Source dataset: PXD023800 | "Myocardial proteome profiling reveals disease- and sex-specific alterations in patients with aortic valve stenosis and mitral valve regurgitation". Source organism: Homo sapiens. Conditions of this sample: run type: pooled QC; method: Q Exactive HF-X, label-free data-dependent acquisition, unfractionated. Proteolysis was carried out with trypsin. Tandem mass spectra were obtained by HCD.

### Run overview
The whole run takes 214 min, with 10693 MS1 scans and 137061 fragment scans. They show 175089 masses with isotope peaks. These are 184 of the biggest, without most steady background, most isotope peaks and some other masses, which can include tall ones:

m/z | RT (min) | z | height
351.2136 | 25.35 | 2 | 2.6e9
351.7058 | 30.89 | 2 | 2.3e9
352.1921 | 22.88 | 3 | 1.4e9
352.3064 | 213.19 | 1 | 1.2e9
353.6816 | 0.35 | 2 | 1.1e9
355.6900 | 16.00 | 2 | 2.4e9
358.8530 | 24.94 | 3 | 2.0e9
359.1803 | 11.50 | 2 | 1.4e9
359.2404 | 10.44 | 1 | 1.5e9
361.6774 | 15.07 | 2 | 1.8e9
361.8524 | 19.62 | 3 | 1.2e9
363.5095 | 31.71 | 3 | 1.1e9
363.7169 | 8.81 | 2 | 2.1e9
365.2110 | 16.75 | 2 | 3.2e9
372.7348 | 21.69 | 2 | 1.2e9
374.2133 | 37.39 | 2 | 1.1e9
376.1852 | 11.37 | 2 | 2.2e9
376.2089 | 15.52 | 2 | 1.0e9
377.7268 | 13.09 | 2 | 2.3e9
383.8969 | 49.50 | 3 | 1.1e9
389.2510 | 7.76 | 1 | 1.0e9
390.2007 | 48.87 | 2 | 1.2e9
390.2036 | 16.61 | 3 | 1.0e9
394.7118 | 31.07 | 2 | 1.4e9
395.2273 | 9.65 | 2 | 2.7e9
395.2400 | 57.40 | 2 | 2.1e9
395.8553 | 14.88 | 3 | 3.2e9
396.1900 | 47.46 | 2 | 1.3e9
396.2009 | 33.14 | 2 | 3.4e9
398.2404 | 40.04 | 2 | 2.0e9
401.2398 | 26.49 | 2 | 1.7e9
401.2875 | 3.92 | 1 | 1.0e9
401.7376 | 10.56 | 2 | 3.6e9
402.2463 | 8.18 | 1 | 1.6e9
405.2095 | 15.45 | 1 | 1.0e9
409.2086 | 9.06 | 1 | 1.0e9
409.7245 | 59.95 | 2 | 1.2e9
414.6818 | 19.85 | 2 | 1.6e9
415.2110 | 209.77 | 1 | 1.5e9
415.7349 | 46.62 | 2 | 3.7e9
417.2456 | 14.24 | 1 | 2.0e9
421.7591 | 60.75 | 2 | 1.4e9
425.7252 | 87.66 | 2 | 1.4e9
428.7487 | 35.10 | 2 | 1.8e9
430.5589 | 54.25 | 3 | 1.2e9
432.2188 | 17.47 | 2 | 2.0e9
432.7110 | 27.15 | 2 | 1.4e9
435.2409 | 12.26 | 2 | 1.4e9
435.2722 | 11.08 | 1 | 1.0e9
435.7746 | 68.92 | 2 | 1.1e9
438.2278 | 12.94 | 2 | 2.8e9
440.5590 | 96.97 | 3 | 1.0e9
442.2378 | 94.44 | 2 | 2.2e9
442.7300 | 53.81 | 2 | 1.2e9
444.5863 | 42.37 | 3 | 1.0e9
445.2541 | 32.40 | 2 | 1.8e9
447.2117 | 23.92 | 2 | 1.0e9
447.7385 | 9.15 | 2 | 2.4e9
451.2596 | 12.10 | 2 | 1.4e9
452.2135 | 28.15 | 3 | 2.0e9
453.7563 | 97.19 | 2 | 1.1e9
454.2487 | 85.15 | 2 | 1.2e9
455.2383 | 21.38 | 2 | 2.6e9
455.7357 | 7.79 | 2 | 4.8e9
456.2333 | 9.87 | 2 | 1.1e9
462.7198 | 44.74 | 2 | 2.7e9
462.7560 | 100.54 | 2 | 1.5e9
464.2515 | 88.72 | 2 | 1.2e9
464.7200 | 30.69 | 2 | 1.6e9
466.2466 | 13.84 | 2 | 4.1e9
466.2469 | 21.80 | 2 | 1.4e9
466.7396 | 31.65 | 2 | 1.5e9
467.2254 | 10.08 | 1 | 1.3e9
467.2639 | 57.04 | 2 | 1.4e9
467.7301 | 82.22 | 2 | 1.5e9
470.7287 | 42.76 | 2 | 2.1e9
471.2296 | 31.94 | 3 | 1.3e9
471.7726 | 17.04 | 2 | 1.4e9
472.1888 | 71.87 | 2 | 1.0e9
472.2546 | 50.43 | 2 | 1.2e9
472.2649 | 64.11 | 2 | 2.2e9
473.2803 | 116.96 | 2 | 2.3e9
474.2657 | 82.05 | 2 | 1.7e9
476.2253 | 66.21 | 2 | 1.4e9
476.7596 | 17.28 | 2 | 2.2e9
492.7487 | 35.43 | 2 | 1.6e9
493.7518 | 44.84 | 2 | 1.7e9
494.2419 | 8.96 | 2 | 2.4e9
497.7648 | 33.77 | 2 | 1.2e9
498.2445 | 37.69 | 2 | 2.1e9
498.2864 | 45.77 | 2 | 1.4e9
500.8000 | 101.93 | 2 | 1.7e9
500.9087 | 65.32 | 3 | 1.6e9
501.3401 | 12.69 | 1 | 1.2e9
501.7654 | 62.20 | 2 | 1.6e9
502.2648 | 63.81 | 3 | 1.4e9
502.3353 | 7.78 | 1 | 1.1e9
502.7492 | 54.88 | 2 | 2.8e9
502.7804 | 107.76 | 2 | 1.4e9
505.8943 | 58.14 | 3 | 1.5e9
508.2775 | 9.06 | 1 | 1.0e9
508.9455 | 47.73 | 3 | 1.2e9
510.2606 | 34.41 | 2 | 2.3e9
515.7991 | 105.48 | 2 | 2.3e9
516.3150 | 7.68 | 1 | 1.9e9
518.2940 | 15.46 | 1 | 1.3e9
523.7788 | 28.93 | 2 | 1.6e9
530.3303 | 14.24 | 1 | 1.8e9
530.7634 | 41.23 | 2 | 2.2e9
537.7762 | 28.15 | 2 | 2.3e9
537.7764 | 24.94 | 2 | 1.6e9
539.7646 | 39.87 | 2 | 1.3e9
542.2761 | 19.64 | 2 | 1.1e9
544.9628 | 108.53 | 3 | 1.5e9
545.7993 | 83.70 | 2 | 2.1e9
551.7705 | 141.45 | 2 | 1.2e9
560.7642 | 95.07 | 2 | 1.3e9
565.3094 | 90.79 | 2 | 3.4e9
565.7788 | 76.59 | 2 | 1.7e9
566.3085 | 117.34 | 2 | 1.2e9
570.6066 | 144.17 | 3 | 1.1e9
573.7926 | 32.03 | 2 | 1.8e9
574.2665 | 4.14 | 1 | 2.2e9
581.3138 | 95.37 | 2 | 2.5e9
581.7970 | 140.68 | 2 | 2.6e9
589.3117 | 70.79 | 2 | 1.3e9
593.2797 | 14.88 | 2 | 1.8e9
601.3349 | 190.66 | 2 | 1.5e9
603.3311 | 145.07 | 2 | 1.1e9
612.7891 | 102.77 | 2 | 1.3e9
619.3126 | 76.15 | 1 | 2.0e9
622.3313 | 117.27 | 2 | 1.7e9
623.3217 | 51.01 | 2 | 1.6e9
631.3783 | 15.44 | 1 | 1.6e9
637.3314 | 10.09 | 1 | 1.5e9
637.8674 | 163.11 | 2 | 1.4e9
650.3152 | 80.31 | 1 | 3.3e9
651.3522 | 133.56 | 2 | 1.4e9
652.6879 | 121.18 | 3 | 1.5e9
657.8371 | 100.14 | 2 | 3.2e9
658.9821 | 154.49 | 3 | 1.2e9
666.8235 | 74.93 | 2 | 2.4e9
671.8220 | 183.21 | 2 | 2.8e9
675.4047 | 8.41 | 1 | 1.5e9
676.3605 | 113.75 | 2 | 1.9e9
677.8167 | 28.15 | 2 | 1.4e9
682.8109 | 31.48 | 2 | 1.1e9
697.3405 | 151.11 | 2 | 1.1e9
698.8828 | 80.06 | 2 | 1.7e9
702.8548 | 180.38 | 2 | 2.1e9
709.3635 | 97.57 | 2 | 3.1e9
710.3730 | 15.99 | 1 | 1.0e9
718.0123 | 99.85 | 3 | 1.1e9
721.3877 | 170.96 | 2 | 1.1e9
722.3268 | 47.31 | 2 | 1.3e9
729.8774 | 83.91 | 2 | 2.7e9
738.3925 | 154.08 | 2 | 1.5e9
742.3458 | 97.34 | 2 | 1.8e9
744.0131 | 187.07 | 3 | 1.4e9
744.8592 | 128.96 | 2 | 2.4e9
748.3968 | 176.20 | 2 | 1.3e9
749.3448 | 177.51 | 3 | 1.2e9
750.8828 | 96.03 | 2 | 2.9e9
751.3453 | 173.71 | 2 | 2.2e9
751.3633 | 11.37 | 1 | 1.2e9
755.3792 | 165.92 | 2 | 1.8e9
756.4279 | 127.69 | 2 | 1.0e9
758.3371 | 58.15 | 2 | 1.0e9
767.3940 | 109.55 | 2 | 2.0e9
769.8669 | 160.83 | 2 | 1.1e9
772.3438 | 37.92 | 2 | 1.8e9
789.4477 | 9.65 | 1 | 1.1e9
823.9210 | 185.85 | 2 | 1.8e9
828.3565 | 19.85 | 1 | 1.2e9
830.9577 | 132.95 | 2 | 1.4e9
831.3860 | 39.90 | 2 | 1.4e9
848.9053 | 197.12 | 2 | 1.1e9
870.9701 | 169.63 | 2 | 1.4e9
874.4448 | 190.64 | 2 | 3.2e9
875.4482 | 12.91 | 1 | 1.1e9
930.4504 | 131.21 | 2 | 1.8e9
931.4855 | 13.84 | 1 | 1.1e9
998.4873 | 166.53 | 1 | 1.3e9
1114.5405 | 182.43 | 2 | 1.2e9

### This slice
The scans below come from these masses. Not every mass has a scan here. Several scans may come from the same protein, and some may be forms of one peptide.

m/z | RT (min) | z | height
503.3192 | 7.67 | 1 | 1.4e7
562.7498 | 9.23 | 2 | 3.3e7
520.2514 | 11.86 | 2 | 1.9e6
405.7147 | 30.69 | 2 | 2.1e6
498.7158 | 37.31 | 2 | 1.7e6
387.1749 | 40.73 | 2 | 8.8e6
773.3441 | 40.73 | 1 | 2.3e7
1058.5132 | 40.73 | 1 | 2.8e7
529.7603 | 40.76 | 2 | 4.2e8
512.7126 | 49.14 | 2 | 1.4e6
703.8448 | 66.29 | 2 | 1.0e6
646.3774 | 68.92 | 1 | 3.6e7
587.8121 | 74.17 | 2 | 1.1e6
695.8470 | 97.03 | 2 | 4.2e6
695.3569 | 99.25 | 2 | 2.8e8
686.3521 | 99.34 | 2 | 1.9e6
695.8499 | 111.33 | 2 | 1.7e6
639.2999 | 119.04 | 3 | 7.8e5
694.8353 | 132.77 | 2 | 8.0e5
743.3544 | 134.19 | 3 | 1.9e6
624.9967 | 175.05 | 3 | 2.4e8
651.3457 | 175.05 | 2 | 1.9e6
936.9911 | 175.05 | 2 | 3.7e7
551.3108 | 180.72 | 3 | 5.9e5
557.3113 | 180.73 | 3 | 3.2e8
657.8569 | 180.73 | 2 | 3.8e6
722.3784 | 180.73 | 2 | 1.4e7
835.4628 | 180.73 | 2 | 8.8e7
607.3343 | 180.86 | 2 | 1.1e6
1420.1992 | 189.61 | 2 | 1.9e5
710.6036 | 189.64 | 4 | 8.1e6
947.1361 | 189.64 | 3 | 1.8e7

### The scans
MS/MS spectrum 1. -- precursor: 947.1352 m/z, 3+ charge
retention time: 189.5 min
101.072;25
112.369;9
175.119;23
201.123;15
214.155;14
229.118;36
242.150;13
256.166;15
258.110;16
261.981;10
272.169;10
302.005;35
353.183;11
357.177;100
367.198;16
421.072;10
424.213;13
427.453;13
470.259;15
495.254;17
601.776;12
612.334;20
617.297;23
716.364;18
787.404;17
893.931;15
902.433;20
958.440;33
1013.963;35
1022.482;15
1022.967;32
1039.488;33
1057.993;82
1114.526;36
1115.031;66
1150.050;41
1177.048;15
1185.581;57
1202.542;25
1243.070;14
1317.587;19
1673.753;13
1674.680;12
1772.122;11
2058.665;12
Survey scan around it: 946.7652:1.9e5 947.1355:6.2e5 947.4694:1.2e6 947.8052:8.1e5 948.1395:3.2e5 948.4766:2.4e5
Matched peaks: 175.119 (y1) | 617.297 (y5) | 716.364 (y6) | 787.404 (y7) | 902.433 (y8) | 1039.488 (y9) | 1202.542 (y10) | 601.776 (y10++) | 1317.587 (y11) | 1673.753 (y14) | 893.931 (y15++) | 958.440 (y16++) | 1022.482 (y17++) | 1057.993 (y18++) | 1114.526 (y19++) | 1150.050 (y20++) | 1185.581 (y21++) | 229.118 (b2) | 357.177 (b3) | 470.259 (b4) | 612.334 (b6) | 1013.963 (y17-NH3++) | 1177.048 (y21-NH3++) | 201.123 (a2) | 214.155 (int QI-CO) | 242.150 (int QI) | 256.166 (int IAA) | 258.110 (int EQ) | 101.072 (Imm-Q) | 1115.031 (y19++ M+1)
Top candidate: VEQIAAIAQELNELDYHDAVNVNDR 99%
Source protein: Alpha-actinin-2 (ACTN2, P35609)

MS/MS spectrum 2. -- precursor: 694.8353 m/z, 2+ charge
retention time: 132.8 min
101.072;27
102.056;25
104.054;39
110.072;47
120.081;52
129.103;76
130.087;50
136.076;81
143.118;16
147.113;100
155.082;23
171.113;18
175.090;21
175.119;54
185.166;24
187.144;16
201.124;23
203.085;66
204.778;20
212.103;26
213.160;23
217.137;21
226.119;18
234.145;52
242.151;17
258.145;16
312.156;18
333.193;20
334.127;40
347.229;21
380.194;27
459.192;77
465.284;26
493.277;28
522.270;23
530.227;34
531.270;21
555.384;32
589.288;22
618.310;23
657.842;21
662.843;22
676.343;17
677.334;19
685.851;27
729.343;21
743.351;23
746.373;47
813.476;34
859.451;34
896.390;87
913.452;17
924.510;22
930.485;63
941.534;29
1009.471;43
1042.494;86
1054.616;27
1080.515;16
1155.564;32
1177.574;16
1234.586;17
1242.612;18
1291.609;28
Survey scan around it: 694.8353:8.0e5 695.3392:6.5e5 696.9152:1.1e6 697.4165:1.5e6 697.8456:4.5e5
Matched peaks: 147.113 (y1) | 618.310 (y5) | 746.373 (y6) | 859.451 (y7) | 930.485 (y8) | 312.156 (b3) | 459.192 (b4) | 530.227 (b5) | 129.103 (y1-H2O) | 130.087 (y1-NH3) | 258.145 (y2-H2O) | 729.343 (y6-NH3) | 913.452 (y8-NH3) | 662.843 (parent-CH4SO++) | 101.072 (Imm-Q) | 102.056 (Imm-E) | 104.054 (Imm-M)
Top candidate: (pyro)-QSIM(ox)AIQNEVEK 90%
Source protein: Alpha-actinin-2 (ACTN2, P35609)

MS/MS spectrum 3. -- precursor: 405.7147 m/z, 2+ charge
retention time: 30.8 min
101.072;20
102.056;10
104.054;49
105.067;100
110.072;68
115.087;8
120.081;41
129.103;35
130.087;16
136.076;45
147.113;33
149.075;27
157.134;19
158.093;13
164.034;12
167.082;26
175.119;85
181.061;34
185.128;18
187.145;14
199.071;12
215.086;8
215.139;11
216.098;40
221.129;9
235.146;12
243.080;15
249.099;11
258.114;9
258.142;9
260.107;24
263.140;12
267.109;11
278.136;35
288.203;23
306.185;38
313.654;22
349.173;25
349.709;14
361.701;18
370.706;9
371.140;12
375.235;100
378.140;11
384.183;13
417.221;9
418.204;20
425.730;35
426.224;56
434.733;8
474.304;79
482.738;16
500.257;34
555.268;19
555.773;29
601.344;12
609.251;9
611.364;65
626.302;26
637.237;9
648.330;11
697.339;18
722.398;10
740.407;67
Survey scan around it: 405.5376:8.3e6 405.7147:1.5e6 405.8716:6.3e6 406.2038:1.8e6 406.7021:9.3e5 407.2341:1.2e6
Matched peaks: 175.119 (y1) | 418.204 (y3) | 555.268 (y4) | 278.136 (y4++) | 626.302 (y5) | 313.654 (y5++) | 697.339 (y6) | 349.173 (y6++) | 185.128 (b2) | 158.093 (y1-NH3) | 157.134 (a2) | 101.072 (Imm-Q) | 110.072 (Imm-H)
Top candidate: LAAHQDR 95%
Source protein: Alpha-actinin-2 (ACTN2, P35609) (or a close relative)

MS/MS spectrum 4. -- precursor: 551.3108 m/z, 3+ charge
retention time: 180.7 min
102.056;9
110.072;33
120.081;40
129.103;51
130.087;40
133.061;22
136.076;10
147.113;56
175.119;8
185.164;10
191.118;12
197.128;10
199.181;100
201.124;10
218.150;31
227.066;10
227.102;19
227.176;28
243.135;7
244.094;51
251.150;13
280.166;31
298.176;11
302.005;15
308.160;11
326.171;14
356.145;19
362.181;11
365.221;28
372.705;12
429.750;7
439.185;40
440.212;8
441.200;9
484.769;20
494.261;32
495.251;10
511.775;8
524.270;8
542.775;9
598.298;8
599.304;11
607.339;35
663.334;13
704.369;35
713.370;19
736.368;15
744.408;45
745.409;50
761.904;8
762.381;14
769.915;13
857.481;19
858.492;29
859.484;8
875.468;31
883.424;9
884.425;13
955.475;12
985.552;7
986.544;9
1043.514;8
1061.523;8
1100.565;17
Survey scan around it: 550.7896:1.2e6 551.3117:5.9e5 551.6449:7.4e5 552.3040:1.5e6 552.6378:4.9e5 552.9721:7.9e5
Matched peaks: 147.113 (y1) | 218.150 (y2) | 365.221 (y3) | 494.261 (y4) | 607.339 (y5) | 744.408 (y6) | 372.705 (y6++) | 857.481 (y7) | 985.552 (y8) | 1100.565 (y9) | 713.370 (y12++) | 769.915 (y13++) | 227.176 (b2) | 129.103 (y1-H2O) | 130.087 (y1-NH3) | 201.124 (y2-NH3) | 484.769 (y8-NH3++) | 704.369 (y12-H2O++) | 199.181 (a2) | 197.128 (int T(-h2o)I) | 243.135 (int LE) | 244.094 (int DQ) | 251.150 (int LH) | 308.160 (int LET(-h2o)-H2O) | 326.171 (int LET(-h2o)) | 440.212 (int T(-h2o)IDQ) | 441.200 (int ET(-h2o)ID) | 102.056 (Imm-E) | 110.072 (Imm-H) | 120.081 (Imm-F)
Top candidate: LLET(-h2o)IDQLHLEFAK 55%; alternatively LLE(-h2o)TIDQLHLEFAK 25%; alternatively LLETID(-h2o)QLHLEFAK 5%
The fragments leave the site open.
Source protein: Alpha-actinin-2 (ACTN2, P35609)

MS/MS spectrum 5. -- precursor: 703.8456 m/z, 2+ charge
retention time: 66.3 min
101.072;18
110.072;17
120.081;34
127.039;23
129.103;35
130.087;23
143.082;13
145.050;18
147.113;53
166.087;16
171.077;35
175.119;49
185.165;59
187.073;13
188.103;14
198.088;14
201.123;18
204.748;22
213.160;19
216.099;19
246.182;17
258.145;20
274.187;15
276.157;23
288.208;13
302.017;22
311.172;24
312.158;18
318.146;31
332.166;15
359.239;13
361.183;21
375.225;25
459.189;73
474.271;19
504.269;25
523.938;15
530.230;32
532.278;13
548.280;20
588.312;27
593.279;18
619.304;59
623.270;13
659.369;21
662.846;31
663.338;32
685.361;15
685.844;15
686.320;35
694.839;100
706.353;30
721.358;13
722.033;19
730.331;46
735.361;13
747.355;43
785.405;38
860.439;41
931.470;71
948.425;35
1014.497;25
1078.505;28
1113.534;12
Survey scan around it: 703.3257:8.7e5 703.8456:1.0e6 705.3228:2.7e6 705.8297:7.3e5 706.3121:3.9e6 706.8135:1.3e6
Matched peaks: 147.113 (y1) | 276.157 (y2) | 375.225 (y3) | 504.269 (y4) | 747.355 (y6) | 860.439 (y7) | 931.470 (y8) | 1078.505 (y9) | 216.099 (b2) | 129.103 (y1-H2O) | 130.087 (y1-NH3) | 258.145 (y2-H2O) | 730.331 (y6-NH3) | 198.088 (b2-H2O) | 311.172 (b3-H2O) | 312.158 (b3-NH3) | 459.189 (b4-NH3) | 530.230 (b5-NH3) | 1113.534 (b10-H2O) | 101.072 (a1) | 188.103 (a2) | 694.839 (parent-H2O++) | 201.123 (int SI) | 332.166 (int IM(ox)A)
Top candidate: QSIM(ox)AIQN(deam)EVEK 99%
Source protein: Alpha-actinin-2 (ACTN2, P35609)

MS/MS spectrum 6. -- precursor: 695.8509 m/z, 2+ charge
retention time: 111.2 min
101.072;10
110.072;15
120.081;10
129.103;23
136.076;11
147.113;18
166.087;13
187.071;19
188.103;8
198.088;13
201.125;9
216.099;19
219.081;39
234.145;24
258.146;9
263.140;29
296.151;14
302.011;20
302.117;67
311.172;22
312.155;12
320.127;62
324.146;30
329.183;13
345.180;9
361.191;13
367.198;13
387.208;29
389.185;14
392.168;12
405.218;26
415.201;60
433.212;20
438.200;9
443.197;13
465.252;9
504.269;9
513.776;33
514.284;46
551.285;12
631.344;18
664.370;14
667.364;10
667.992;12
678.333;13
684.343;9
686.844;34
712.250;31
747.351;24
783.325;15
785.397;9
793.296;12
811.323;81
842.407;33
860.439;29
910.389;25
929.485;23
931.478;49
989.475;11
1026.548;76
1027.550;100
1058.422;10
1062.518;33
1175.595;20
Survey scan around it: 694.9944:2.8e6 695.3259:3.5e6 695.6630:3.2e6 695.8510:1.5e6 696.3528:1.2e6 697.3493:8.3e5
Relative to scan 5, the neutral mass is about 15.99 Da lighter. Shared peaks include that scan's b2, y1, y4, y6, y7 and y8. Moved by the same mass: scan 5's y9 to 1062.518.
Matched peaks: 147.113 (y1) | 504.269 (y4) | 747.351 (y6) | 860.439 (y7) | 931.478 (y8) | 1062.518 (y9) | 1175.595 (y10) | 216.099 (b2) | 329.183 (b3) | 129.103 (y1-H2O) | 258.146 (y2-H2O) | 198.088 (b2-H2O) | 311.172 (b3-H2O) | 312.155 (b3-NH3) | 443.197 (b4-NH3) | 101.072 (a1) | 188.103 (a2) | 686.844 (parent-H2O++)
Top candidate: QSIMAIQN(deam)EVEK 75%; alternatively QSIMAIQ(deam)NEVEK 25%
The fragments leave the site open.
Source protein: Alpha-actinin-2 (ACTN2, P35609)

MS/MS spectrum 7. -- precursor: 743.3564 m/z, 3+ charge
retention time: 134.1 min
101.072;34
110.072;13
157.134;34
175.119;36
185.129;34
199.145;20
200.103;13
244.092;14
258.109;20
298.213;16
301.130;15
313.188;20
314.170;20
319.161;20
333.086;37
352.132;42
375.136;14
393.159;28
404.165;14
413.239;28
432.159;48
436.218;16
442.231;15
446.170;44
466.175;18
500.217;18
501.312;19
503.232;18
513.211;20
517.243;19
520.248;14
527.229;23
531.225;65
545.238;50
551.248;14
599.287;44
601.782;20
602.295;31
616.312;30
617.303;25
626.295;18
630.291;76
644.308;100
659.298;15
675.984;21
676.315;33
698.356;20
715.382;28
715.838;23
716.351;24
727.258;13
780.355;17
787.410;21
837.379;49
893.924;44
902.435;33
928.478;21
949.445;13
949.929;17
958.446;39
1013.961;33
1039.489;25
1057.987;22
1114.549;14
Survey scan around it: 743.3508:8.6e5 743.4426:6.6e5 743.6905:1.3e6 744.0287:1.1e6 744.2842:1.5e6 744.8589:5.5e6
Against scan 1, the neutral mass is about 611.34 Da lighter. Recurring here: scan 1's y5, y7, y8, y9, y10++, y15++, y16++ and y18++.
Matched peaks: 175.119 (y1) | 617.303 (y5) | 787.410 (y7) | 902.435 (y8) | 1039.489 (y9) | 520.248 (y9++) | 601.782 (y10++) | 659.298 (y11++) | 715.838 (y12++) | 780.355 (y13++) | 837.379 (y14++) | 893.924 (y15++) | 958.446 (y16++) | 1057.987 (y18++) | 185.129 (b2) | 313.188 (b3) | 442.231 (b4) | 599.287 (y5-H2O) | 698.356 (y6-H2O) | 949.445 (y16-H2O++) | 949.929 (y16-NH3++) | 1013.961 (y17-NH3++) | 157.134 (a2) | 101.072 (Imm-Q) | 110.072 (Imm-H)
Top candidate: IAQELNELDYHDAVNVNDR 99%
Source protein: Alpha-actinin-2 (ACTN2, P35609)

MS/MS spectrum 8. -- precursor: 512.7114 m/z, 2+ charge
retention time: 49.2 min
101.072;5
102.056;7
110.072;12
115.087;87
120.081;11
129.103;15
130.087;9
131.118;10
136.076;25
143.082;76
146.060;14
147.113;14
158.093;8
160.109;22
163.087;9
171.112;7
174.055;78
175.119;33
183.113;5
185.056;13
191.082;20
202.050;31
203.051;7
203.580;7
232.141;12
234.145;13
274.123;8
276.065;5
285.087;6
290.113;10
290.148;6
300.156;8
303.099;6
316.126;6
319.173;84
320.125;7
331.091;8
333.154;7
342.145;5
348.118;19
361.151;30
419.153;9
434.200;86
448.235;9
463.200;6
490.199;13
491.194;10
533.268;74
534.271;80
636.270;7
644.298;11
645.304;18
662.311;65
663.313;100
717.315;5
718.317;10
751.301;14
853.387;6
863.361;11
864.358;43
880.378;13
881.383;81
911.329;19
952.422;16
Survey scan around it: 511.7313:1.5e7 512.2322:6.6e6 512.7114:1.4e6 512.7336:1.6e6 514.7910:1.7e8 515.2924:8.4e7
Matched peaks: 175.119 (y1) | 290.148 (y2) | 636.270 (y4) | 751.301 (y5) | 911.329 (y6) | 274.123 (b2) | 158.093 (y1-NH3) | 490.199 (y3-H2O) | 491.194 (y3-NH3) | 361.151 (a3) | 101.072 (Imm-Q)
Top candidate: IC(cam)DQW(diox)DR 40%
Source protein: Alpha-actinin-2 (ACTN2, P35609), if the peptide is right

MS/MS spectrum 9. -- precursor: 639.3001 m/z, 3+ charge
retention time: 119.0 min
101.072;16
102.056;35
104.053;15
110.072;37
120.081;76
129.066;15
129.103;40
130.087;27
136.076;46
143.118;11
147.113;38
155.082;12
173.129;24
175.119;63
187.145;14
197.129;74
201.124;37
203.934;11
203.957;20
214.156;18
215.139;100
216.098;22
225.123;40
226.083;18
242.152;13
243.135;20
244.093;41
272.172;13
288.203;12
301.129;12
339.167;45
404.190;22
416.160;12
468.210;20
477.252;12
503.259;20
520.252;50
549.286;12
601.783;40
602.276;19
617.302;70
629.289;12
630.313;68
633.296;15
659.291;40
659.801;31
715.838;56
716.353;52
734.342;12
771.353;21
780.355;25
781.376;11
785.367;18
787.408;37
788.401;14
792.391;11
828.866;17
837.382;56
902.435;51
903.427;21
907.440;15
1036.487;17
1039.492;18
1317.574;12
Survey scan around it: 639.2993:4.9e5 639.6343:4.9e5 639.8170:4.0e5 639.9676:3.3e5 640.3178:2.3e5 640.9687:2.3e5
Compared with scan 7, this peptide measures about 312.17 Da lighter. The peaks in common include scan 7's y8, y9, y9++, y10++, y11++, y12++, y13++ and y14++.
Matched peaks: 175.119 (y1) | 404.190 (y3) | 503.259 (y4) | 617.302 (y5) | 787.408 (y7) | 902.435 (y8) | 1039.492 (y9) | 520.252 (y9++) | 601.783 (y10++) | 1317.574 (y11) | 659.291 (y11++) | 715.838 (y12++) | 780.355 (y13++) | 837.382 (y14++) | 243.135 (b2) | 771.353 (y13-H2O++) | 828.866 (y14-NH3++) | 225.123 (b2-H2O) | 339.167 (b3-H2O) | 468.210 (b4-H2O) | 102.056 (a1) | 215.139 (a2) | 633.296 (parent-H2O+++) | 216.098 (int NE-CO) | 226.083 (int NE-H2O) | 244.093 (int NE) | 301.129 (int YH) | 416.160 (int DYH) | 110.072 (Imm-H) | 136.076 (Imm-Y)
Top candidate: ELNELDYHDAVNVNDR 99%
Source protein: Alpha-actinin-2 (ACTN2, P35609)

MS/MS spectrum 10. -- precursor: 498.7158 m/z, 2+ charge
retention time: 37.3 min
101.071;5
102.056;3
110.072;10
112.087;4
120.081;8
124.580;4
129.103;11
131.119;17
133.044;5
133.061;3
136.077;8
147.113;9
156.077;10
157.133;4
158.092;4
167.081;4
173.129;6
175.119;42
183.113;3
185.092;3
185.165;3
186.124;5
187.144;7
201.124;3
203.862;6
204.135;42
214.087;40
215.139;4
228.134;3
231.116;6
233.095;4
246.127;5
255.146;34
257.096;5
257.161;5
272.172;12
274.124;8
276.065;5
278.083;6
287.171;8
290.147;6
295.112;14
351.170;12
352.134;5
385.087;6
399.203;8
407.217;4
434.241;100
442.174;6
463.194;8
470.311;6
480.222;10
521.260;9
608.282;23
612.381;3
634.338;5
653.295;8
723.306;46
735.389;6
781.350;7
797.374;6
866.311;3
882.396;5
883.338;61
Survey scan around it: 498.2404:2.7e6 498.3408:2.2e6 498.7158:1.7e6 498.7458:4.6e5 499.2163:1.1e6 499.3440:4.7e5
Matched peaks: 175.119 (y1) | 290.147 (y2) | 480.222 (y3) | 608.282 (y4) | 723.306 (y5) | 883.338 (y6) | 442.174 (y6++) | 274.124 (b2) | 158.092 (y1-NH3) | 463.194 (y3-NH3) | 866.311 (y6-NH3) | 246.127 (a2) | 101.071 (Imm-Q) | 112.087 (Imm-R-NH3) | 133.044 (Imm-C(cam))
Top candidate: IC(cam)DQW(kyn)DR 90%
Source protein: Alpha-actinin-2 (ACTN2, P35609)

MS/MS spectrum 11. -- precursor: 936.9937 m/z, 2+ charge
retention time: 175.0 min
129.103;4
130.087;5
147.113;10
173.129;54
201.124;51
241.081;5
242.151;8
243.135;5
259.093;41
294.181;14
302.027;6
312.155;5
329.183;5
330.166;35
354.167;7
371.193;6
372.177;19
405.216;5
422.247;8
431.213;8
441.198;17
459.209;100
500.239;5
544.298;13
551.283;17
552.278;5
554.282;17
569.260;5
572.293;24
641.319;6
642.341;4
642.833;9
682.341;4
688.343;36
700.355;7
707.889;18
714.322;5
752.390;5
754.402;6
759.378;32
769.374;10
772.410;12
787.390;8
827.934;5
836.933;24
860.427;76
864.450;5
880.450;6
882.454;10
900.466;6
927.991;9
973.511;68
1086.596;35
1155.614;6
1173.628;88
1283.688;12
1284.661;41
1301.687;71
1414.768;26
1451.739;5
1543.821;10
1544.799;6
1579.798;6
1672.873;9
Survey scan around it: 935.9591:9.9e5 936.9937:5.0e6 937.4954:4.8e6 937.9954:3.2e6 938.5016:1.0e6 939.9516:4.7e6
Matched peaks: 147.113 (y1) | 294.181 (y2) | 551.283 (y4) | 688.343 (y5) | 759.378 (y6) | 860.427 (y7) | 973.511 (y8) | 1086.596 (y9) | 1173.628 (y10) | 1301.687 (y11) | 1414.768 (y12) | 707.889 (y12++) | 1543.821 (y13) | 772.410 (y13++) | 836.933 (y14++) | 201.124 (b2) | 330.166 (b3) | 459.209 (b4) | 572.293 (b5) | 700.355 (b6) | 787.390 (b7) | 900.466 (b8) | 1451.739 (b13) | 1579.798 (b14) | 129.103 (y1-H2O) | 130.087 (y1-NH3) | 405.216 (y3-NH3) | 1155.614 (y10-H2O) | 1283.688 (y11-H2O) | 1284.661 (y11-NH3) | 642.341 (y11-H2O++) | 642.833 (y11-NH3++) | 827.934 (y14-H2O++) | 312.155 (b3-H2O) | 441.198 (b4-H2O) | 554.282 (b5-H2O) | 682.341 (b6-H2O) | 769.374 (b7-H2O) | 882.454 (b8-H2O) | 173.129 (a2) | 431.213 (a4) | 544.298 (a5) | 927.991 (parent-H2O++) | 241.081 (int EE-H2O) | 242.151 (int IQ) | 243.135 (int IE) | 259.093 (int EE) | 329.183 (int IQS) | 354.167 (int IEE-H2O) | 371.193 (int EIQ) | 372.177 (int IEE) | 500.239 (int EEIQ)
Top candidate: SIEEIQSLITAHEQFK 99%
Source protein: Alpha-actinin-2 (ACTN2, P35609)

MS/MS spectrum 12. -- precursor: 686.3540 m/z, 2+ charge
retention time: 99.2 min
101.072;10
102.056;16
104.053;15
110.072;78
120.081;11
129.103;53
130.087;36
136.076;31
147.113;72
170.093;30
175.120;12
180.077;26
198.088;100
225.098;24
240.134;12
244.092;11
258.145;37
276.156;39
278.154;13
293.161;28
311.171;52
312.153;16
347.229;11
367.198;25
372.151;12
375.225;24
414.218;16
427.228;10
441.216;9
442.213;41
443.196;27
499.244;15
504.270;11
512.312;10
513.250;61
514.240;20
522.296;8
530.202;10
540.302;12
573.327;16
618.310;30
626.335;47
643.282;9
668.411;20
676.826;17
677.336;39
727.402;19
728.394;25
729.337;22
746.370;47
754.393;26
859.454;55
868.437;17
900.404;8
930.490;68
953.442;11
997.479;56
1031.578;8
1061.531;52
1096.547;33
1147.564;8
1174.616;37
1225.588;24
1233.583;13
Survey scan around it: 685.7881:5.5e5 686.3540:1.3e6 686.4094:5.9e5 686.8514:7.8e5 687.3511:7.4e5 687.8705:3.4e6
Compared with scan 2, this peptide measures about 16.96 Da lighter. The peaks in common include scan 2's y1, y5, y6, y7 and y8.
Matched peaks: 147.113 (y1) | 276.156 (y2) | 375.225 (y3) | 504.270 (y4) | 618.310 (y5) | 746.370 (y6) | 859.454 (y7) | 930.490 (y8) | 1061.531 (y9) | 1174.616 (y10) | 198.088 (b2) | 311.171 (b3) | 442.213 (b4) | 513.250 (b5) | 626.335 (b6) | 754.393 (b7) | 868.437 (b8) | 997.479 (b9) | 1096.547 (b10) | 1225.588 (b11) | 129.103 (y1-H2O) | 130.087 (y1-NH3) | 258.145 (y2-H2O) | 729.337 (y6-NH3) | 180.077 (b2-H2O) | 293.161 (b3-H2O) | 101.072 (a1) | 170.093 (a2) | 414.218 (a4) | 244.092 (int NE) | 372.151 (int QNE) | 427.228 (int AIQN) | 102.056 (Imm-E) | 104.053 (Imm-M)
Top candidate: QS(-h2o)IMAIQNEVEK 85%
Source protein: Alpha-actinin-2 (ACTN2, P35609)

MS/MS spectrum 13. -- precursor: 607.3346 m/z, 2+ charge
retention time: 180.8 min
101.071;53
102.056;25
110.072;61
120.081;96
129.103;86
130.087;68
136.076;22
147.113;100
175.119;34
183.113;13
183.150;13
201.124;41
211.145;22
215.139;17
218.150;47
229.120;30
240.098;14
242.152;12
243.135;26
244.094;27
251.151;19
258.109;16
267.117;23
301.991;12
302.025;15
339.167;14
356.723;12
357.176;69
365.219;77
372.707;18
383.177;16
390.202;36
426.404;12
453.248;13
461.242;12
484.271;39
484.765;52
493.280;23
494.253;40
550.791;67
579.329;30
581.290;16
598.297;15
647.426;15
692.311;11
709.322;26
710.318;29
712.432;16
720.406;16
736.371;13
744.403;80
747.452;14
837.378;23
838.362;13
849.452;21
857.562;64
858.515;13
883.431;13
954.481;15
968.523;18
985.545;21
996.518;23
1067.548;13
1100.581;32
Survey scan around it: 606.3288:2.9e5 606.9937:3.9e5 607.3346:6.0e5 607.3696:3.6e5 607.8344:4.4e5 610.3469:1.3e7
Matched peaks: 147.113 (y1) | 218.150 (y2) | 365.219 (y3) | 494.253 (y4) | 744.403 (y6) | 372.707 (y6++) | 985.545 (y8) | 493.280 (y8++) | 1100.581 (y9) | 550.791 (y9++) | 229.120 (b2) | 357.176 (b3) | 720.406 (b6) | 849.452 (b7) | 996.518 (b8) | 1067.548 (b9) | 129.103 (y1-H2O) | 130.087 (y1-NH3) | 968.523 (y8-NH3) | 484.271 (y8-H2O++) | 484.765 (y8-NH3++) | 339.167 (b3-H2O) | 201.124 (a2) | 215.139 (int LE-CO) | 242.152 (int QL) | 243.135 (int LE) | 244.094 (int DQ) | 251.151 (int LH) | 390.202 (int LEF) | 461.242 (int LEFA) | 101.071 (Imm-Q) | 102.056 (Imm-E) | 110.072 (Imm-H) | 120.081 (Imm-F)
Top candidate: IDQLHLEFAK 99%
Source protein: Alpha-actinin-2 (ACTN2, P35609)

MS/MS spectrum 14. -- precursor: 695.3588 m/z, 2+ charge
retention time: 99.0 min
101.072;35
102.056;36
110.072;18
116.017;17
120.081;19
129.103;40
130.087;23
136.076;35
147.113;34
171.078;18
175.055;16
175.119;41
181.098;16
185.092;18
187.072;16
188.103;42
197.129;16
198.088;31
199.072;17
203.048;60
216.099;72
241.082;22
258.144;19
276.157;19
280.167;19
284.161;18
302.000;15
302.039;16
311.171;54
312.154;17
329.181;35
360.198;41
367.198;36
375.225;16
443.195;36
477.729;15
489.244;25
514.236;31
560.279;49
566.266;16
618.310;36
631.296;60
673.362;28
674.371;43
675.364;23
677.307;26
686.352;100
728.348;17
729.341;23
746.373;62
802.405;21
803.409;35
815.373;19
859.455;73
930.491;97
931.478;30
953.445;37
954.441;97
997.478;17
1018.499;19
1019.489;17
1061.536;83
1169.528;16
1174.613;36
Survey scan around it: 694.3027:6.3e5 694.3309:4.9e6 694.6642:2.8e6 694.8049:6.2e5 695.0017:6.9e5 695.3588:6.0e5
Against scan 12, this peptide measures about 18.01 Da heavier. Recurring here: scan 12's y2, y3, y5, y6, y7, y8, y9 and y10. Shifted by that mass: scan 12's b2 to 216.099, b3 to 329.181.
Matched peaks: 147.113 (y1) | 276.157 (y2) | 375.225 (y3) | 618.310 (y5) | 746.373 (y6) | 859.455 (y7) | 930.491 (y8) | 1061.536 (y9) | 1174.613 (y10) | 216.099 (b2) | 329.181 (b3) | 129.103 (y1-H2O) | 130.087 (y1-NH3) | 258.144 (y2-H2O) | 729.341 (y6-NH3) | 198.088 (b2-H2O) | 199.072 (b2-NH3) | 311.171 (b3-H2O) | 312.154 (b3-NH3) | 443.195 (b4-NH3) | 514.236 (b5-NH3) | 997.478 (b9-H2O) | 101.072 (a1) | 188.103 (a2) | 686.352 (parent-H2O++) | 102.056 (Imm-E)
Top candidate: QSIMAIQNEVEK 99%
Source protein: Alpha-actinin-2 (ACTN2, P35609)

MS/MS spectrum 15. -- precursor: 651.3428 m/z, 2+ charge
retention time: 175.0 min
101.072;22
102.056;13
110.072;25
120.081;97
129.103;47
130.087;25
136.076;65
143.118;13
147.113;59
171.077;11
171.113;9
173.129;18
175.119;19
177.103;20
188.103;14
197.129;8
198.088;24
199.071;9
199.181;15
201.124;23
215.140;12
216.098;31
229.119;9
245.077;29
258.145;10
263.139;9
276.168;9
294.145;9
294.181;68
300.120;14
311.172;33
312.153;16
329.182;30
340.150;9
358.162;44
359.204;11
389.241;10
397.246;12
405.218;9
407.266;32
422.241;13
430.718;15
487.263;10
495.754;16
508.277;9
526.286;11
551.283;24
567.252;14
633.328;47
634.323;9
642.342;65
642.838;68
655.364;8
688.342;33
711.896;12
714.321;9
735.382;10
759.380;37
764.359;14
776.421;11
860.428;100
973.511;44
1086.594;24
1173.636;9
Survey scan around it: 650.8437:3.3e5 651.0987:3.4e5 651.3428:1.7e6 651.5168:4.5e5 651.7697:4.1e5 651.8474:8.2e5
Relative to scan 11, the neutral mass is about 571.30 Da lighter. The two peak together, so the shorter may have broken off the longer in the ion source. Shared peaks include scan 11's y2, y4, y5, y6, y7, y8, y9 and y10.
Matched peaks: 147.113 (y1) | 294.181 (y2) | 422.241 (y3) | 551.283 (y4) | 688.342 (y5) | 759.380 (y6) | 860.428 (y7) | 430.718 (y7++) | 973.511 (y8) | 487.263 (y8++) | 1086.594 (y9) | 1173.636 (y10) | 216.098 (b2) | 329.182 (b3) | 129.103 (y1-H2O) | 130.087 (y1-NH3) | 405.218 (y3-NH3) | 198.088 (b2-H2O) | 199.071 (b2-NH3) | 311.172 (b3-H2O) | 312.153 (b3-NH3) | 526.286 (b5-NH3) | 495.754 (b9-H2O++) | 101.072 (a1) | 188.103 (a2) | 642.342 (parent-H2O++) | 642.838 (parent-NH3++) | 173.129 (int SL-CO) | 197.129 (int IT-H2O) | 201.124 (int SL) | 215.140 (int IT) | 102.056 (Imm-E) | 110.072 (Imm-H) | 120.081 (Imm-F)
Top candidate: QSLITAHEQFK 90%
Source protein: Alpha-actinin-2 (ACTN2, P35609)

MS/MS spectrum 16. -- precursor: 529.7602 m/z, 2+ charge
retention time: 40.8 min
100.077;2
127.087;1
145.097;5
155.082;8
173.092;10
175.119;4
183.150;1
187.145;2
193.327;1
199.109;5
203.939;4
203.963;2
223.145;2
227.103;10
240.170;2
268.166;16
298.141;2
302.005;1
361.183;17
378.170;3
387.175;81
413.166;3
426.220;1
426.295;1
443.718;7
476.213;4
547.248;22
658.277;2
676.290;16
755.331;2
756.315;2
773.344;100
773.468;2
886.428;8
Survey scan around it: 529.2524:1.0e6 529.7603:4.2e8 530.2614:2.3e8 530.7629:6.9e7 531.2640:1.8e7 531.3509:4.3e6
Matched peaks: 175.119 (y1) | 361.183 (y3) | 476.213 (y4) | 547.248 (y5) | 676.290 (y6) | 773.344 (y7) | 387.175 (y7++) | 886.428 (y8) | 443.718 (y8++) | 173.092 (b2) | 658.277 (y6-H2O) | 755.331 (y7-H2O) | 756.315 (y7-NH3) | 378.170 (y7-H2O++) | 155.082 (b2-H2O) | 268.166 (b3-H2O) | 145.097 (a2) | 199.109 (int PE-CO) | 227.103 (int PE) | 298.141 (int PEA) | 413.166 (int PEAD)
Top candidate: ATLPEADGER 99%
Source protein: Alpha-actinin-2 (ACTN2, P35609)

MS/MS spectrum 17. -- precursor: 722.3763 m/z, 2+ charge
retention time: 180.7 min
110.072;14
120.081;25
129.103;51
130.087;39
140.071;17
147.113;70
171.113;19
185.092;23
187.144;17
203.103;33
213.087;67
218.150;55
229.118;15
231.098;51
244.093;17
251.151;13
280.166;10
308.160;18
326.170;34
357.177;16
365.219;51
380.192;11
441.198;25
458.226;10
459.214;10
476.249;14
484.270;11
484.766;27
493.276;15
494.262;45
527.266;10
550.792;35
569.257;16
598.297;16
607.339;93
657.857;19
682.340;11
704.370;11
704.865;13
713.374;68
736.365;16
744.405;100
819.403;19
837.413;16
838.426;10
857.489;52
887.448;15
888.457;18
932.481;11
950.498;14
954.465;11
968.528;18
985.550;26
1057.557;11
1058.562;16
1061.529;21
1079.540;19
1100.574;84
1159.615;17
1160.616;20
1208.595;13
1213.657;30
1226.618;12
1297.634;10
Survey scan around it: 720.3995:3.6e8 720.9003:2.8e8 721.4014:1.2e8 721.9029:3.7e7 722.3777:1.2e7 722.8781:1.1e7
Against scan 13, this peptide measures about 230.08 Da heavier. Recurring here: scan 13's y2, y3, y4, y6, y8, y8++, y9 and y9++. Moved by the same mass: scan 13's b2 to 459.214 (b4 here), b6 to 950.498 (b8 here), b7 to 1079.540 (b9 here), b8 to 1226.618 (b10 here), b9 to 1297.634 (b11 here).
Matched peaks: 147.113 (y1) | 218.150 (y2) | 365.219 (y3) | 494.262 (y4) | 744.405 (y6) | 857.489 (y7) | 985.550 (y8) | 493.276 (y8++) | 1100.574 (y9) | 550.792 (y9++) | 1213.657 (y10) | 657.857 (y11++) | 231.098 (b2) | 459.214 (b4) | 837.413 (b7) | 950.498 (b8) | 1079.540 (b9) | 1226.618 (b10) | 1297.634 (b11) | 129.103 (y1-H2O) | 130.087 (y1-NH3) | 476.249 (y4-H2O) | 968.528 (y8-NH3) | 484.270 (y8-H2O++) | 484.766 (y8-NH3++) | 213.087 (b2-H2O) | 326.170 (b3-H2O) | 441.198 (b4-H2O) | 569.257 (b5-H2O) | 682.340 (b6-H2O) | 819.403 (b7-H2O) | 932.481 (b8-H2O) | 1061.529 (b9-H2O) | 1208.595 (b10-H2O) | 203.103 (a2) | 713.374 (parent-H2O++) | 229.118 (int ID) | 244.093 (int DQ) | 251.151 (int LH) | 357.177 (int IDQ) | 380.192 (int HLE) | 458.226 (int TIDQ) | 527.266 (int HLEF) | 110.072 (Imm-H) | 120.081 (Imm-F)
Top candidate: ETIDQLHLEFAK 99%
Source protein: Alpha-actinin-2 (ACTN2, P35609)

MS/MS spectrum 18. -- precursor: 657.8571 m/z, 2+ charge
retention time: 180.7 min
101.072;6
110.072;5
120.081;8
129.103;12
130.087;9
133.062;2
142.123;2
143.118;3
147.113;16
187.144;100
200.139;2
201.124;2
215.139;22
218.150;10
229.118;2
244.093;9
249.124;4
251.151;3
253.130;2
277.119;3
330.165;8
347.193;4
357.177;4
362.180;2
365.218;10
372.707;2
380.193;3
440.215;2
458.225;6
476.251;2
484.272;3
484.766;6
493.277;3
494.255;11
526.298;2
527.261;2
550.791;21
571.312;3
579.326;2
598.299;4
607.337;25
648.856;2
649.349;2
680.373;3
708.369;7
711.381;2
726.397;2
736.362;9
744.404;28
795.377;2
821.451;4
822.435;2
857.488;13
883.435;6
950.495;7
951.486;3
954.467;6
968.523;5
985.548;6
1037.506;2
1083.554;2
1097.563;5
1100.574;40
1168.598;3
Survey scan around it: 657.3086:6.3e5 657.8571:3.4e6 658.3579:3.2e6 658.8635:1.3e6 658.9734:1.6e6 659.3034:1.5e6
Against scan 13, the neutral mass is about 101.04 Da heavier. Recurring here: scan 13's y2, y3, y6, y6++, y8, y8++, y9 and y9++. Shifted by that mass: that scan's b2 to 330.165 (b3 here), b3 to 458.225 (b4 here), b6 to 821.451 (b7 here), b7 to 950.495 (b8 here), b8 to 1097.563 (b9 here).
Matched peaks: 147.113 (y1) | 218.150 (y2) | 365.218 (y3) | 744.404 (y6) | 372.707 (y6++) | 857.488 (y7) | 985.548 (y8) | 493.277 (y8++) | 1100.574 (y9) | 550.791 (y9++) | 215.139 (b2) | 330.165 (b3) | 458.225 (b4) | 571.312 (b5) | 708.369 (b6) | 821.451 (b7) | 950.495 (b8) | 1097.563 (b9) | 1168.598 (b10) | 129.103 (y1-H2O) | 130.087 (y1-NH3) | 200.139 (y2-H2O) | 201.124 (y2-NH3) | 476.251 (y4-H2O) | 726.397 (y6-H2O) | 968.523 (y8-NH3) | 484.272 (y8-H2O++) | 484.766 (y8-NH3++) | 1083.554 (y9-NH3) | 440.215 (b4-H2O) | 187.144 (a2) | 680.373 (a6) | 648.856 (parent-H2O++) | 649.349 (parent-NH3++) | 229.118 (int ID) | 244.093 (int DQ) | 249.124 (int EF-CO) | 251.151 (int LH) | 277.119 (int EF) | 357.177 (int IDQ) | 362.180 (int HLE-H2O) | 380.193 (int HLE) | 527.261 (int HLEF) | 101.072 (Imm-Q) | 110.072 (Imm-H) | 120.081 (Imm-F)
Top candidate: TIDQLHLEFAK 99%
Source protein: Alpha-actinin-2 (ACTN2, P35609)

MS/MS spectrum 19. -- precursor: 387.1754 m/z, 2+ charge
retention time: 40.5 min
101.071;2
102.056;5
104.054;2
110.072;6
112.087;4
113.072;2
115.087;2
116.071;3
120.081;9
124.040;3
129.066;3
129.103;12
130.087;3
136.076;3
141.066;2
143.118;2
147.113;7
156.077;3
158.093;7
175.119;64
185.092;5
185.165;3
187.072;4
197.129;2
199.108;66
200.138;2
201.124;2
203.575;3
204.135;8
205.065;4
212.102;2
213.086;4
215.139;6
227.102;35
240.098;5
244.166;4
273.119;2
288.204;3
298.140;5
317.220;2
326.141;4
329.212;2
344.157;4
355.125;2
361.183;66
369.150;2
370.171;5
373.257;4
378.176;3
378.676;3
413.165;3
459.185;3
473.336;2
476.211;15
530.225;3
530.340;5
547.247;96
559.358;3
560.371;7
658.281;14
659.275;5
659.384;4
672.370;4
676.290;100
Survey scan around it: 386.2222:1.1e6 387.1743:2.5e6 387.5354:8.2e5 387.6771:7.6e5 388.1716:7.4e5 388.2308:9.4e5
Relative to scan 16, this peptide measures about 285.17 Da lighter. The two peak together, so the shorter may have broken off the longer in the ion source. Shared peaks include scan 16's y1, y3, y4, y5 and y6.
Matched peaks: 175.119 (y1) | 361.183 (y3) | 476.211 (y4) | 547.247 (y5) | 676.290 (y6) | 227.102 (b2) | 298.140 (b3) | 413.165 (b4) | 158.093 (y1-NH3) | 344.157 (y3-NH3) | 459.185 (y4-NH3) | 530.225 (y5-NH3) | 658.281 (y6-H2O) | 199.108 (a2) | 187.072 (int AD) | 102.056 (Imm-E) | 112.087 (Imm-R-NH3)
Top candidate: PEADGER 98%
Source protein: Alpha-actinin-2 (ACTN2, P35609)

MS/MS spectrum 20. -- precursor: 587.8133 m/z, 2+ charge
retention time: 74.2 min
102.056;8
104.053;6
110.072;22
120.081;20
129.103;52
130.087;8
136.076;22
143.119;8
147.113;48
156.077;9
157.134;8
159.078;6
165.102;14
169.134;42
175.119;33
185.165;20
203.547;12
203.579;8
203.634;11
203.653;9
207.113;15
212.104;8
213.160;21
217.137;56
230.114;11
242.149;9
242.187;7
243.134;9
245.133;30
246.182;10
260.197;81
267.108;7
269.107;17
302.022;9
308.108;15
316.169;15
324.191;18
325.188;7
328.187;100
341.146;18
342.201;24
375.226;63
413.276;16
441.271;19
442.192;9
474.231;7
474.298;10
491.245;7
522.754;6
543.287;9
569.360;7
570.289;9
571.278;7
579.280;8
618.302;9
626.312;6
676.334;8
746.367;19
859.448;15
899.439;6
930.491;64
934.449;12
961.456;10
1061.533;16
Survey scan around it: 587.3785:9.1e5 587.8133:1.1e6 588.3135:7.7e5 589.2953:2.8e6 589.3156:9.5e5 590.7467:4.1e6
Compared with scan 14, the neutral mass is about 215.09 Da lighter. Recurring here: scan 14's y1, y3, y5, y6, y7, y8 and y9.
Matched peaks: 147.113 (y1) | 375.226 (y3) | 618.302 (y5) | 746.367 (y6) | 859.448 (y7) | 930.491 (y8) | 1061.533 (y9) | 245.133 (b2) | 316.169 (b3) | 129.103 (y1-H2O) | 130.087 (y1-NH3) | 522.754 (y9-NH3++) | 217.137 (a2) | 102.056 (Imm-E) | 104.053 (Imm-M)
Top candidate: IMAIQNEVEK 99%
Source protein: Alpha-actinin-2 (ACTN2, P35609)

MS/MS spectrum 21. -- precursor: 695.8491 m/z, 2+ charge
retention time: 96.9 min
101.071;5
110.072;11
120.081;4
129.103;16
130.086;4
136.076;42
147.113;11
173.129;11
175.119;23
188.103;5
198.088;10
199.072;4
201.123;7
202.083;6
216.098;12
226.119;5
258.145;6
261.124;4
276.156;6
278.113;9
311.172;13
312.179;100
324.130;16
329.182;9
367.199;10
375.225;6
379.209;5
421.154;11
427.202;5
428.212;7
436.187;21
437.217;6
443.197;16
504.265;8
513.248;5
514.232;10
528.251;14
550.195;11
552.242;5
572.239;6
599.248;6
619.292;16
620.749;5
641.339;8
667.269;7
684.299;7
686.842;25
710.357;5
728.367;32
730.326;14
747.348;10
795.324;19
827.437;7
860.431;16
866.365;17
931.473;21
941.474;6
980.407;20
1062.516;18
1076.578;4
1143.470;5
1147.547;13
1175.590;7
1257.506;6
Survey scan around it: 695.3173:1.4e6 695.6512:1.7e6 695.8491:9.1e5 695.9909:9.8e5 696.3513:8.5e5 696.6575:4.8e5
Against scan 14, this peptide measures about 0.98 Da heavier. The peaks in common include that scan's b2, b3, y1, y2 and y3. Moved by the same mass: scan 14's y5 to 619.292, y6 to 747.348, y7 to 860.431, y8 to 931.473, y9 to 1062.516.
Matched peaks: 147.113 (y1) | 276.156 (y2) | 375.225 (y3) | 504.265 (y4) | 619.292 (y5) | 747.348 (y6) | 860.431 (y7) | 931.473 (y8) | 1062.516 (y9) | 1175.590 (y10) | 216.098 (b2) | 329.182 (b3) | 129.103 (y1-H2O) | 130.086 (y1-NH3) | 258.145 (y2-H2O) | 730.326 (y6-NH3) | 198.088 (b2-H2O) | 199.072 (b2-NH3) | 311.172 (b3-H2O) | 443.197 (b4-NH3) | 513.248 (b5-H2O) | 514.232 (b5-NH3) | 101.071 (a1) | 188.103 (a2) | 686.842 (parent-H2O++) | 428.212 (int AIQN(deam))
Top candidate: QSIMAIQN(deam)EVEK 99%
Source protein: Alpha-actinin-2 (ACTN2, P35609)

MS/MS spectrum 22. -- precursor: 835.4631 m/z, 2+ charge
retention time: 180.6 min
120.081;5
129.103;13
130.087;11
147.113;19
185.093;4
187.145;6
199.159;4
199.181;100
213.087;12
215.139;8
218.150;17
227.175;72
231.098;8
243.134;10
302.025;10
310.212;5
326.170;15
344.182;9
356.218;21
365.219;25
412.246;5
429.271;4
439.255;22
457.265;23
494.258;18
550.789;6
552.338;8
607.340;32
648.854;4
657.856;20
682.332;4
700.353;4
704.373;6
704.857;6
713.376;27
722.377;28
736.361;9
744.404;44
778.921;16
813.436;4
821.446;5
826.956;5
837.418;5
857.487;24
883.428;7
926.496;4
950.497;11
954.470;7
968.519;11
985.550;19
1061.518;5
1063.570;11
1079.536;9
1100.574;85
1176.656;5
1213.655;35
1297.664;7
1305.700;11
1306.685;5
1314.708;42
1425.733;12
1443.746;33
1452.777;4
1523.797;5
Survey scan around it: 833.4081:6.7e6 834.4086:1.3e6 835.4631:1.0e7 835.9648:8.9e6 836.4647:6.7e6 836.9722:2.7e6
Relative to scan 17, the neutral mass is about 226.17 Da heavier. The two peak together, so the shorter may have broken off the longer in the ion source. Recurring here: that scan's y4, y6, y7, y8, y9, y9++, y10 and y11++. Shifted by that mass: scan 17's b2 to 457.265 (b4 here), b7 to 1063.570 (b9 here), b8 to 1176.656 (b10 here), b9 to 1305.700 (b11 here), b10 to 1452.777 (b12 here).
Matched peaks: 147.113 (y1) | 218.150 (y2) | 365.219 (y3) | 494.258 (y4) | 607.340 (y5) | 744.404 (y6) | 857.487 (y7) | 985.550 (y8) | 1100.574 (y9) | 550.789 (y9++) | 1213.655 (y10) | 1314.708 (y11) | 657.856 (y11++) | 1443.746 (y12) | 722.377 (y12++) | 778.921 (y13++) | 227.175 (b2) | 356.218 (b3) | 457.265 (b4) | 813.436 (b7) | 1063.570 (b9) | 1176.656 (b10) | 1305.700 (b11) | 1452.777 (b12) | 1523.797 (b13) | 129.103 (y1-H2O) | 130.087 (y1-NH3) | 968.519 (y8-NH3) | 1297.664 (y11-NH3) | 648.854 (y11-H2O++) | 1425.733 (y12-H2O) | 713.376 (y12-H2O++) | 439.255 (b4-H2O) | 552.338 (b5-H2O) | 199.181 (a2) | 429.271 (a4) | 826.956 (parent-NH3++) | 187.145 (int TI-CO) | 213.087 (int ET-H2O) | 215.139 (int TI) | 231.098 (int ET) | 243.134 (int LE) | 326.170 (int LET-H2O) | 344.182 (int LET) | 120.081 (Imm-F)
Top candidate: LLETIDQLHLEFAK 99%
Source protein: Alpha-actinin-2 (ACTN2, P35609)

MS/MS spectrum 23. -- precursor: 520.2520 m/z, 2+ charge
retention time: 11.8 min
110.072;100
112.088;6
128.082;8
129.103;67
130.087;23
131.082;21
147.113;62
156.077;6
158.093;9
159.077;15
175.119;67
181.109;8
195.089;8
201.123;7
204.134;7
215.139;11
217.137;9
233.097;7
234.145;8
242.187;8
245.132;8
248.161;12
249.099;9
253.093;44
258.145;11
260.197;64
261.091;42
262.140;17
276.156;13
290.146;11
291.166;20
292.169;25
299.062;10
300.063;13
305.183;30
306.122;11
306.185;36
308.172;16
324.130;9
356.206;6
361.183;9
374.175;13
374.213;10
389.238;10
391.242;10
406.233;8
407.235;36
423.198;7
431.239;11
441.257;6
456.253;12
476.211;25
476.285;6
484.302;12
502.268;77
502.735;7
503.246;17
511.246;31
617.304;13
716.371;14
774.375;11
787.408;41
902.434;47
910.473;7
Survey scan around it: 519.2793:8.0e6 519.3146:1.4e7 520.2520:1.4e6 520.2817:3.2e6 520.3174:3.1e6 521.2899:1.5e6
Against scan 9, this peptide measures about 876.39 Da lighter. Shared peaks include scan 9's y1, y5, y7 and y8.
Matched peaks: 175.119 (y1) | 290.146 (y2) | 617.304 (y5) | 716.371 (y6) | 787.408 (y7) | 902.434 (y8) | 253.093 (b2) | 324.130 (b3) | 423.198 (b4) | 158.093 (y1-NH3) | 306.122 (b3-H2O) | 511.246 (parent-H2O++) | 110.072 (Imm-H) | 112.088 (Imm-R-NH3)
Top candidate: HDAVNVNDR 99%
Source protein: Alpha-actinin-2 (ACTN2, P35609)

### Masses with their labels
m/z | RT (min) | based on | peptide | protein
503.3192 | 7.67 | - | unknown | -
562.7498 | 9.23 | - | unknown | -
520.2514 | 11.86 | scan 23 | HDAVNVNDR | ACTN2
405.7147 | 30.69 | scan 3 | LAAHQDR | ACTN2 (or a close relative)
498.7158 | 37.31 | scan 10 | IC(cam)DQW(kyn)DR | ACTN2
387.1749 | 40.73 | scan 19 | PEADGER | ACTN2
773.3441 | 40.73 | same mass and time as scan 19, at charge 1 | PEADGER | ACTN2
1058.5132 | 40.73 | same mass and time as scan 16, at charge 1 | ATLPEADGER | ACTN2
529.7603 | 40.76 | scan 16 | ATLPEADGER | ACTN2
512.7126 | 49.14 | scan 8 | IC(cam)DQW(diox)DR (only a guess) | ACTN2, if the peptide is right
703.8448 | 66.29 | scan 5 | QSIM(ox)AIQN(deam)EVEK | ACTN2
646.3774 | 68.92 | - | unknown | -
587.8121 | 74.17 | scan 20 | IMAIQNEVEK | ACTN2
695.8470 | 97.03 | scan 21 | QSIMAIQN(deam)EVEK | ACTN2
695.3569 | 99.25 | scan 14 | QSIMAIQNEVEK | ACTN2
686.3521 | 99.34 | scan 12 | QS(-h2o)IMAIQNEVEK | ACTN2
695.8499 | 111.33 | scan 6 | QSIMAIQN(deam)EVEK (site uncertain) | ACTN2
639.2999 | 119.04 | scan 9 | ELNELDYHDAVNVNDR | ACTN2
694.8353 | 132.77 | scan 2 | (pyro)-QSIM(ox)AIQNEVEK | ACTN2
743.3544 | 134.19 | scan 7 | IAQELNELDYHDAVNVNDR | ACTN2
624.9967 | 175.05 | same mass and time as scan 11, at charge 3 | SIEEIQSLITAHEQFK | ACTN2
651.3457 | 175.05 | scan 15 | QSLITAHEQFK | ACTN2
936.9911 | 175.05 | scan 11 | SIEEIQSLITAHEQFK | ACTN2
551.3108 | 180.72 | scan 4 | LLET(-h2o)IDQLHLEFAK (site uncertain) | ACTN2
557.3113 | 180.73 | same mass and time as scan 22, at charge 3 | LLETIDQLHLEFAK | ACTN2
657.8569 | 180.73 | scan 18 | TIDQLHLEFAK | ACTN2
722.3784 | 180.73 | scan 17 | ETIDQLHLEFAK | ACTN2
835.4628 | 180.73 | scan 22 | LLETIDQLHLEFAK | ACTN2
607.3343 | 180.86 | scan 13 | IDQLHLEFAK | ACTN2
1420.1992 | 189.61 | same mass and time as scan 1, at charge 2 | VEQIAAIAQELNELDYHDAVNVNDR | ACTN2
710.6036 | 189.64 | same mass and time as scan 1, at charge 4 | VEQIAAIAQELNELDYHDAVNVNDR | ACTN2
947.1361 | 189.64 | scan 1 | VEQIAAIAQELNELDYHDAVNVNDR | ACTN2

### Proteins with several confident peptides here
- Scans 1, 2, 3, 4, 5, 6, 7, 9, 10, 11, 12, 13, 14, 15, 16, 17, 18, 19, 20, 21, 22 and 23: 16 peptides of Alpha-actinin-2 (ACTN2, P35609). These scans cover residues 451-482, 486-492, 510-523 and 547-584 of its 894 residues. 1 of the peptides could also come from a close relative. Scan 8 may belong here too.